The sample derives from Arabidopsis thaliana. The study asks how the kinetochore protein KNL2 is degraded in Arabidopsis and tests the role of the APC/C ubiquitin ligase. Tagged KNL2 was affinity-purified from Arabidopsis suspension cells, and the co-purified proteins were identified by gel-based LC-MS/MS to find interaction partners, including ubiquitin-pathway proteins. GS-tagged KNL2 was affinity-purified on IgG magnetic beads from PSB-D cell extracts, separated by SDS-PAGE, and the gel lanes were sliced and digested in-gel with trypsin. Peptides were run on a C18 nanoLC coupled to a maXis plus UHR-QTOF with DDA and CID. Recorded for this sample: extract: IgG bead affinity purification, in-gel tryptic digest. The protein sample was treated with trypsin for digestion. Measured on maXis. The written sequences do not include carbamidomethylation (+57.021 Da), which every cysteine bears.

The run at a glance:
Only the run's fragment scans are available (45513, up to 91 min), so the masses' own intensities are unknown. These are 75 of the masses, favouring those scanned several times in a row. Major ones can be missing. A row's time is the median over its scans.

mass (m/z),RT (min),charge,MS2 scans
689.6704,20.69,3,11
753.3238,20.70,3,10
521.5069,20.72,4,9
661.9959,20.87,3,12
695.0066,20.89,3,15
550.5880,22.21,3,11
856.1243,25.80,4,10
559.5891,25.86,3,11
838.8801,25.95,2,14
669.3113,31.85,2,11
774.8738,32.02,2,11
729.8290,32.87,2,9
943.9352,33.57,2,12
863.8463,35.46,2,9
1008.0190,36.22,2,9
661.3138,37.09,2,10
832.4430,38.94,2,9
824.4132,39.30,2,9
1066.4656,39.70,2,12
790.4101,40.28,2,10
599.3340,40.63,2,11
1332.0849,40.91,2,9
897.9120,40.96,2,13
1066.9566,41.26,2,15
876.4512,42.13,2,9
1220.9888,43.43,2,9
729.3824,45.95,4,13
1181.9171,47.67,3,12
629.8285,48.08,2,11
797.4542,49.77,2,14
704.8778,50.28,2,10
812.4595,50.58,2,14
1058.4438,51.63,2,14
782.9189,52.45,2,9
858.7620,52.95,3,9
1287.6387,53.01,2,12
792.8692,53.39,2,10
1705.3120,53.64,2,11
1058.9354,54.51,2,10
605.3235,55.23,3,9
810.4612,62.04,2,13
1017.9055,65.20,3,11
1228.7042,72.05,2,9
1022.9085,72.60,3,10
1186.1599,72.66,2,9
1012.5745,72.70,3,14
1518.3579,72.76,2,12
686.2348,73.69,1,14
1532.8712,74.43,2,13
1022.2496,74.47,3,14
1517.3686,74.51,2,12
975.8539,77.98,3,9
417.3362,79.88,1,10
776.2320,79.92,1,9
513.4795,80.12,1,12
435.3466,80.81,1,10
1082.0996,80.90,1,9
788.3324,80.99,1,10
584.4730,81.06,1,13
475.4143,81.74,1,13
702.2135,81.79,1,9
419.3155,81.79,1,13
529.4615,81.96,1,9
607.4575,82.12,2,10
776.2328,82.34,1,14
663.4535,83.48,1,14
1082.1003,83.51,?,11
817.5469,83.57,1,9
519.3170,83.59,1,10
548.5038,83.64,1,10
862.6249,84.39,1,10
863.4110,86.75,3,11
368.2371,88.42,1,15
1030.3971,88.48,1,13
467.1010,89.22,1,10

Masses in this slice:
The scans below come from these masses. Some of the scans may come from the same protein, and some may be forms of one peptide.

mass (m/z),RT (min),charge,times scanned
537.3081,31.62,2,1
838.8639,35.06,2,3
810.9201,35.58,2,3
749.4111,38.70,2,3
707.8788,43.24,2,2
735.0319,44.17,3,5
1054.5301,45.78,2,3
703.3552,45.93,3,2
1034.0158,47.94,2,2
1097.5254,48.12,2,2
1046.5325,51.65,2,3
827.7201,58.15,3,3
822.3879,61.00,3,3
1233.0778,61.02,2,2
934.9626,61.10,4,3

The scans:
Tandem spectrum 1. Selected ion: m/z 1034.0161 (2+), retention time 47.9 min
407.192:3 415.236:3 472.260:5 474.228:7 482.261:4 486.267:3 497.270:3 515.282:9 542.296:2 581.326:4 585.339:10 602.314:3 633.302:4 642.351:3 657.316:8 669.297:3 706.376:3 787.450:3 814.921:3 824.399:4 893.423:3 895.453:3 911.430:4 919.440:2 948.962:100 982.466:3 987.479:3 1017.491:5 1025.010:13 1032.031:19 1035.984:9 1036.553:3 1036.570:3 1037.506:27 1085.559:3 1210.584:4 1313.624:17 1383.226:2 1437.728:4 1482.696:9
Explained peaks: [(824.399, "y7"), (911.430, "y8 +S"), (982.466, "y9 +A"), (1210.584, "y11 +DL"), (1482.696, "y15"), (948.962, "y19++"), (472.260, "b5"), (585.339, "b6 +L"), (1085.559, "b12"), (893.423, "y8-H2O"), (1025.010, "parent-H2O++"), (415.236, "internal PGFL")]
Candidate sequences:
#1 AVPGFLGGSADLASSNMTMLK, probability 90%

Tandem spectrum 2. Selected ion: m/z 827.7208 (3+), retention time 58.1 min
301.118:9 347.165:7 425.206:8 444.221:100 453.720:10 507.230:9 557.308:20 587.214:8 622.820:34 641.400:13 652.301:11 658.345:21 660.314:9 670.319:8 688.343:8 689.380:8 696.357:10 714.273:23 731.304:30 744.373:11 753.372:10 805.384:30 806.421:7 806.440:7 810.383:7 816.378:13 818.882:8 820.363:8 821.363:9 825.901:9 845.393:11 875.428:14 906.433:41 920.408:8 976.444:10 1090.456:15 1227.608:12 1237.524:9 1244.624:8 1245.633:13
Explained peaks: [(347.165, "y3 +DGR"), (444.221, "y4 +P"), (557.308, "y5 +L"), (658.345, "y6 +T"), (805.384, "y7 +M(ox)"), (906.433, "y8 +T"), (453.720, "y8++"), (1244.624, "y11 +PQL"), (622.820, "y11++"), (696.357, "y12++ +F"), (301.118, "b3 +GNE"), (731.304, "b7"), (1090.456, "b10 +LMD"), (1237.524, "b11 +F"), (1227.608, "y11-NH3"), (810.383, "y14-H2O++"), (714.273, "b7-NH3"), (507.230, "internal LMDF"), (1245.633, "y11 M+1")]
Candidate sequences:
#1 GNEMAEVLMDFPQLTM(ox)TLPDGR, probability 90%

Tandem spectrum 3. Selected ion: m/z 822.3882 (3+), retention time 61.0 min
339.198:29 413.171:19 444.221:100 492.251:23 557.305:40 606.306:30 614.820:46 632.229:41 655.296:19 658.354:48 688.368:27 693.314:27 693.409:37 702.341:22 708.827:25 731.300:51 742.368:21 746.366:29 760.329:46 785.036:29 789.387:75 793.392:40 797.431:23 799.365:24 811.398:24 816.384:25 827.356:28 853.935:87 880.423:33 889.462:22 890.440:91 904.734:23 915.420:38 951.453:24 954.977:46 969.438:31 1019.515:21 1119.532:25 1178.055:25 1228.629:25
Compared with scan 2, this peptide measures about 16.00 Da lighter. Shared peaks include that scan's b7, y4, y5 and y6. Moved by the same mass, divided by the ion's charge: scan 2's y7 to 789.387, y8 to 890.440, y11 to 1228.629, y11++ to 614.820, y12++ to 688.368.
Explained peaks: [(444.221, "y4"), (557.305, "y5 +L"), (658.354, "y6 +T"), (789.387, "y7 +M"), (890.440, "y8 +T"), (1228.629, "y11 +PQL"), (614.820, "y11++"), (688.368, "y12++ +F"), (811.398, "y14++ +MD"), (632.229, "b6"), (731.300, "b7 +V"), (606.306, "y11-NH3++"), (827.356, "b8-NH3"), (816.384, "parent-H2O+++")]
Candidate sequences:
#1 GNEMAEVLMDFPQLTMTLPDGR, probability 90%

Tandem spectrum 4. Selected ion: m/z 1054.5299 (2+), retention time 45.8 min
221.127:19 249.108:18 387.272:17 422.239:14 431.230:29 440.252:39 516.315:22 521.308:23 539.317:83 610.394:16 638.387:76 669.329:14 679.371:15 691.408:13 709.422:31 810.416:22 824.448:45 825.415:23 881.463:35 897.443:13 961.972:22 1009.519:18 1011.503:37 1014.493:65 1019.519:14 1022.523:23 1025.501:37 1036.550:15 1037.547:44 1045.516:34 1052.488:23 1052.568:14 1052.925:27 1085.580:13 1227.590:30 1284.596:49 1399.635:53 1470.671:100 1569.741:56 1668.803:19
Explained peaks: [(387.272, "y3 +LVR"), (516.315, "y4 +E"), (679.371, "y5 +Y"), (810.416, "y6 +M"), (1009.519, "y9 +GAA"), (1284.596, "y12 +GM(ox)A"), (1399.635, "y13 +D"), (1470.671, "y14 +A"), (1569.741, "y15 +V"), (1668.803, "y16 +V"), (440.252, "b5"), (539.317, "b6 +V"), (638.387, "b7 +V"), (709.422, "b8 +A"), (824.448, "b9 +D"), (881.463, "b10 +G"), (1227.590, "b14"), (422.239, "b5-H2O"), (521.308, "b6-H2O"), (691.408, "b8-H2O"), (610.394, "a7"), (1022.523, "parent-CH4SO++"), (1045.516, "parent-H2O++")]
Candidate sequences:
#1 VSGPVVVADGM(ox)AGAAMYELVR, probability 55%
#2 VSGPVVVADGMAGAAM(ox)YELVR, probability 45%
The peaks do not settle the modification site.

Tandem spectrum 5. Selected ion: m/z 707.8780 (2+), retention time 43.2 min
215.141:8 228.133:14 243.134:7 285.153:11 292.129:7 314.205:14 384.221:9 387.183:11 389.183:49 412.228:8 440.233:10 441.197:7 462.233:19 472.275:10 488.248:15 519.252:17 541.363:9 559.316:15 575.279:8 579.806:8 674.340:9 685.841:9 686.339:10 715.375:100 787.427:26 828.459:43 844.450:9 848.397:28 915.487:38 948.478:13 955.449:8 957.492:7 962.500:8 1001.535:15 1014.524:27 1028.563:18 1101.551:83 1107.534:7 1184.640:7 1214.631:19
Explained peaks: [(462.233, "y3 +WEK"), (519.252, "y4 +G"), (715.375, "y6 +PV"), (828.459, "y7 +L"), (957.492, "y8 +E"), (1014.524, "y9 +G"), (1101.551, "y10 +S"), (1214.631, "y11 +I"), (314.205, "b3 +SII"), (243.134, "internal EL"), (387.183, "internal ISGE")]
Candidate sequences:
#1 SIISGELPVGWEK, probability 90%

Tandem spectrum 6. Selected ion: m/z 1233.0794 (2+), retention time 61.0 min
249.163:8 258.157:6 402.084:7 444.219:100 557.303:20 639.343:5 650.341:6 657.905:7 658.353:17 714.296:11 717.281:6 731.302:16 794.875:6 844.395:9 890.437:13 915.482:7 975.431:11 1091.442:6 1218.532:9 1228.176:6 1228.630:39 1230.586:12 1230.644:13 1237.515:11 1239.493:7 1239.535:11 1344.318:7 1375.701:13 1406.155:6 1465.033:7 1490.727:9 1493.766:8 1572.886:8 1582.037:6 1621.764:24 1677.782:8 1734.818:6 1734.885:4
Same neutral mass as scan 3, at another charge and at about the same time. The peaks in common include scan 3's b7, y4, y5, y6, y8 and y11.
Explained peaks: [(444.219, "y4"), (557.303, "y5 +L"), (658.353, "y6 +T"), (890.437, "y8 +TM"), (1228.630, "y11 +PQL"), (1375.701, "y12 +F"), (1490.727, "y13 +D"), (1621.764, "y14 +M"), (731.302, "b7"), (844.395, "b8 +L"), (975.431, "b9 +M"), (1237.515, "b11 +DF")]
Candidate sequences:
#1 GNEMAEVLMDFPQLTMTLPDGR, probability 90%

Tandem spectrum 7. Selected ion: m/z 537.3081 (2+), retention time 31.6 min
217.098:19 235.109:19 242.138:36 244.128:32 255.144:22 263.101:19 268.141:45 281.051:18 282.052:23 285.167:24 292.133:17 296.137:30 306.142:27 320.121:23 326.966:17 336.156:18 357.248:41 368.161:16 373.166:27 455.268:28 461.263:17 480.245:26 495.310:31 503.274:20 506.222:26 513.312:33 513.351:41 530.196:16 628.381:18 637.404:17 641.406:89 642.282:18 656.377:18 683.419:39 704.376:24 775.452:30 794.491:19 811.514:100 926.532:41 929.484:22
Explained peaks: [(357.248, "y3 +PLK"), (513.351, "y4 +R"), (641.406, "y5 +Q"), (811.514, "y7 +GI"), (926.532, "y8 +D"), (263.101, "b2 +FD"), (320.121, "b3 +G"), (794.491, "y7-NH3"), (455.268, "y8-NH3++"), (235.109, "a2"), (292.133, "a3")]
Candidate sequences:
#1 FDGIQRPLK, probability 99%

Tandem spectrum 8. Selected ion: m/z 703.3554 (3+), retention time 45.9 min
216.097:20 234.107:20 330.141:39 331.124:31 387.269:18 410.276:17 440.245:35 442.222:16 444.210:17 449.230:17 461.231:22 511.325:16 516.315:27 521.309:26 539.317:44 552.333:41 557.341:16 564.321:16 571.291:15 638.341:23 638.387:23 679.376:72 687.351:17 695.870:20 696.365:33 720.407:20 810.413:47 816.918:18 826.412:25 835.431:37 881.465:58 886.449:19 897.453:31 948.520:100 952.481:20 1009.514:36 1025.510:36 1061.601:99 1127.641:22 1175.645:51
Explained peaks: [(387.269, "y3 +LVR"), (516.315, "y4 +E"), (679.376, "y5 +Y"), (810.413, "y6 +M"), (952.481, "y8 +AA"), (1009.514, "y9 +G"), (440.245, "b5"), (539.317, "b6 +V"), (638.387, "b7 +V"), (881.465, "b10 +ADG"), (521.309, "b6-H2O"), (511.325, "a6")]
Candidate sequences:
#1 VSGPVVVADGM(ox)AGAAMYELVR, probability 90%
#2 VSGPVVVADGMAGAAM(ox)YELVR, probability 5%
The peaks do not settle the modification site.

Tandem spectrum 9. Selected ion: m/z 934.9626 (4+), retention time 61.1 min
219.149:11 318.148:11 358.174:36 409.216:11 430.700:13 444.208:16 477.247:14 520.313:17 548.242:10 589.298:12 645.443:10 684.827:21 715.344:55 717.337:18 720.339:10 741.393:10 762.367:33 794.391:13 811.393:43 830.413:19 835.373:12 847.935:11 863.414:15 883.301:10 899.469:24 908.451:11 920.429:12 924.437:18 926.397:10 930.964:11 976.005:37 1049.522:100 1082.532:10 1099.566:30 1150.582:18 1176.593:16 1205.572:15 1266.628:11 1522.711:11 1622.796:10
Explained peaks: [(715.344, "y7"), (358.174, "y7++"), (899.469, "y9 +AL"), (976.005, "y18++"), (1049.522, "y19++ +F"), (1266.628, "y23++"), (548.242, "b5"), (762.367, "b7 +TI"), (863.414, "b8 +T"), (920.429, "b9 +G"), (1205.572, "b12 +GDL"), (318.148, "y3-NH3"), (811.393, "y8-NH3"), (1176.593, "y22-NH3++"), (1522.711, "b15-H2O"), (219.149, "a2")]
Candidate sequences:
#1 FVEGDTITGGDLYATVFENTLMNHLVALPPDAMGK, probability 90%

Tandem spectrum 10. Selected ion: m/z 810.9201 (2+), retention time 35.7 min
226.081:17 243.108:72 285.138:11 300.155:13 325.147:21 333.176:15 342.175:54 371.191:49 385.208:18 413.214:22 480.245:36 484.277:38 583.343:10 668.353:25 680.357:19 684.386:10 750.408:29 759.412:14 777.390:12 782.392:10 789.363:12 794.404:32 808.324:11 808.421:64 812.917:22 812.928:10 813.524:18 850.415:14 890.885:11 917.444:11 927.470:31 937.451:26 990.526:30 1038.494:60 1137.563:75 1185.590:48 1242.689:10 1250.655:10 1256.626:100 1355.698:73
Explained peaks: [(850.415, "y8"), (937.451, "y9 +S"), (1038.494, "y10 +T"), (1137.563, "y11 +V"), (1250.655, "y12 +I"), (300.155, "b3 +AVE"), (371.191, "b4 +A"), (484.277, "b5 +I"), (583.343, "b6 +V"), (684.386, "b7 +T")]
Candidate sequences:
#1 AVEAIVTSSDSSLVDK, probability 90%

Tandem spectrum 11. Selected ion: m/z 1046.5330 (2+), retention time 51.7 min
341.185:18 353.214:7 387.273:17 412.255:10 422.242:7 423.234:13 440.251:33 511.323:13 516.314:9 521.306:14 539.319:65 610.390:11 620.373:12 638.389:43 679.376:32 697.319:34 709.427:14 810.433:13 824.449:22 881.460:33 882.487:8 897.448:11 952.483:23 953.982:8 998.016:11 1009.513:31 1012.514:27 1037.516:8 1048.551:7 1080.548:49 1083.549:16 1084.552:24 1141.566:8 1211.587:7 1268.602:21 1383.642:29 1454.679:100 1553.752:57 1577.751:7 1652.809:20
Compared with scan 8, the neutral mass is about 15.99 Da lighter. The peaks in common include scan 8's b6, b7, b10, y3, y4, y5, y8 and y9.
Explained peaks: [(387.273, "y3 +LVR"), (516.314, "y4 +E"), (679.376, "y5 +Y"), (952.483, "y8 +AAM"), (1009.513, "y9 +G"), (1080.548, "y10 +A"), (1268.602, "y12 +GM"), (1383.642, "y13 +D"), (1454.679, "y14 +A"), (1553.752, "y15 +V"), (1652.809, "y16 +V"), (341.185, "b4"), (440.251, "b5 +V"), (539.319, "b6 +V"), (638.389, "b7 +V"), (709.427, "b8 +A"), (824.449, "b9 +D"), (881.460, "b10 +G"), (1012.514, "b11 +M"), (1083.549, "b12 +A"), (422.242, "b5-H2O"), (521.306, "b6-H2O"), (620.373, "b7-H2O"), (412.255, "a5"), (511.323, "a6"), (610.390, "a7"), (1037.516, "parent-H2O++")]
Candidate sequences:
#1 VSGPVVVADGMAGAAMYELVR, probability 99%

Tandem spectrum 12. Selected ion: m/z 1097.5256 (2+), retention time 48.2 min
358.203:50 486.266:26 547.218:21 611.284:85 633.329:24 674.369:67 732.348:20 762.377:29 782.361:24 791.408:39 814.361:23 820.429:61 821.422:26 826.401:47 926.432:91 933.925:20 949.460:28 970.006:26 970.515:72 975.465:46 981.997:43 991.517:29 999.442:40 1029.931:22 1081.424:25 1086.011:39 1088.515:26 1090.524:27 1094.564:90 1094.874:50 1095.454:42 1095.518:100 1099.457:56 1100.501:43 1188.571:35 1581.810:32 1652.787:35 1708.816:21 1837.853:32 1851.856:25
Explained peaks: nothing assigned
Candidate sequences: no reliable match

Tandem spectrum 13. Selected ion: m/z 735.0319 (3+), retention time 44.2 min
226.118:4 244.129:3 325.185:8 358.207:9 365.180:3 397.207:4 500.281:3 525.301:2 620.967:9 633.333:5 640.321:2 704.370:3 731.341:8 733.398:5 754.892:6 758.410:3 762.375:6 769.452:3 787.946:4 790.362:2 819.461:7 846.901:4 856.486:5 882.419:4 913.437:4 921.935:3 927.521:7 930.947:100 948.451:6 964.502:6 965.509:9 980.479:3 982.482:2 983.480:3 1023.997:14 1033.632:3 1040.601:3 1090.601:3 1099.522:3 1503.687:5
Explained peaks: [(358.207, "y3 +PNK"), (633.333, "y5 +FQ"), (762.375, "y6 +E"), (948.451, "y7 +W"), (790.362, "y12++"), (846.901, "y13++ +L"), (882.419, "y14++ +A"), (930.947, "y15++ +P"), (980.479, "y16++ +V"), (1023.997, "y17++ +S"), (244.129, "b3 +GVS"), (921.935, "y15-H2O++"), (226.118, "b3-H2O"), (325.185, "b4-H2O"), (964.502, "b10-H2O"), (397.207, "internal PALD"), (525.301, "internal PALDK")]
Candidate sequences:
#1 GVSVPALDKDCLWEFQPNK, probability 99%

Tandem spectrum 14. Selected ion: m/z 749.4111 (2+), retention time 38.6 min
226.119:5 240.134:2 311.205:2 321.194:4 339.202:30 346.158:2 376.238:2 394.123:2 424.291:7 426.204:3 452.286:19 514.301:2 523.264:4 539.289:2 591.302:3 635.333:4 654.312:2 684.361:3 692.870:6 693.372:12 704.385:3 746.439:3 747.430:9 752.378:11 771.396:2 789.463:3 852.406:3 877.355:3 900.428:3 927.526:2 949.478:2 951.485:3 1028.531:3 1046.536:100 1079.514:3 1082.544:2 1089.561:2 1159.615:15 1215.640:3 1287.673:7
Explained peaks: [(591.302, "y5"), (704.385, "y6 +I"), (949.478, "y9 +GTS"), (1046.536, "y10 +P"), (1159.615, "y11 +L"), (1287.673, "y12 +Q"), (692.870, "y13++ +P"), (339.202, "b3 +LPQ"), (452.286, "b4 +L"), (1028.531, "y10-H2O"), (635.333, "y12-H2O++"), (684.361, "y13-NH3++"), (321.194, "b3-H2O"), (311.205, "a3"), (424.291, "a4"), (226.119, "internal PQ")]
Candidate sequences:
#1 LPQLPGTSIESVEK, probability 99%

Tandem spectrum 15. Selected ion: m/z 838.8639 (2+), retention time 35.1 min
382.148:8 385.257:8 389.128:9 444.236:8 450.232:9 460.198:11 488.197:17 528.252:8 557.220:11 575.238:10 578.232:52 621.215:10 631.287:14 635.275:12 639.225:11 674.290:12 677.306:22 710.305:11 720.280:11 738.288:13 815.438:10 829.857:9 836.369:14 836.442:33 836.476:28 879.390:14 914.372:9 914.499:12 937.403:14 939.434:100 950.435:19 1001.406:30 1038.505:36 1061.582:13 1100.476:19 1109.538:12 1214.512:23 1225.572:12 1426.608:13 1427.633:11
Explained peaks: [(578.232, "y5"), (677.306, "y6 +V"), (939.434, "y8 +VY"), (1038.505, "y9 +V"), (1109.538, "y10 +A"), (1426.608, "y13 +N(deam)SD"), (639.225, "b6"), (738.288, "b7 +V"), (621.215, "b6-H2O"), (720.280, "b7-H2O"), (829.857, "parent-H2O++"), (389.128, "internal N(deam)SDA")]
Candidate sequences:
#1 YSN(deam)SDAVVYVGCGER, probability 85%

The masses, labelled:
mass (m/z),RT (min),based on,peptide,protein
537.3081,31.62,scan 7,FDGIQRPLK,VHA-A
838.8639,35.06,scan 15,YSN(deam)SDAVVYVGCGER,VHA-A
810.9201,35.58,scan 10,AVEAIVTSSDSSLVDK,TKL-2
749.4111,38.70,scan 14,LPQLPGTSIESVEK,TKL-2
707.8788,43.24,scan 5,SIISGELPVGWEK,TKL-2
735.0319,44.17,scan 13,GVSVPALDKDCLWEFQPNK,VHA-A
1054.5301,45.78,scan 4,VSGPVVVADGM(ox)AGAAMYELVR (site uncertain),VHA-A
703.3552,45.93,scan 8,VSGPVVVADGM(ox)AGAAMYELVR (site uncertain),VHA-A
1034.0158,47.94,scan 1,AVPGFLGGSADLASSNMTMLK,TKL-2
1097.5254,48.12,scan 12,unknown,-
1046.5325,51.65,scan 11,VSGPVVVADGMAGAAMYELVR,VHA-A
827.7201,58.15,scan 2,GNEMAEVLMDFPQLTM(ox)TLPDGR,VHA-A
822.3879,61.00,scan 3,GNEMAEVLMDFPQLTMTLPDGR,VHA-A
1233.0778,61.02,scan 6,GNEMAEVLMDFPQLTMTLPDGR,VHA-A
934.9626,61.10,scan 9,FVEGDTITGGDLYATVFENTLMNHLVALPPDAMGK,VHA-A

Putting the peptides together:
- Scans 1, 5, 10 and 14: 4 peptides of Transketolase-2, chloroplastic (TKL-2, F4IW47). These scans cover residues 68-83, 407-419, 447-467 and 601-614 of its 741 residues.
- Scans 2, 3, 4, 6, 7, 8, 9, 11, 13 and 15: 6 peptides of V-type proton ATPase catalytic subunit A (VHA-A, O23654). These scans cover residues 27-47, 102-110, 124-177 and 268-304 of its 623 residues.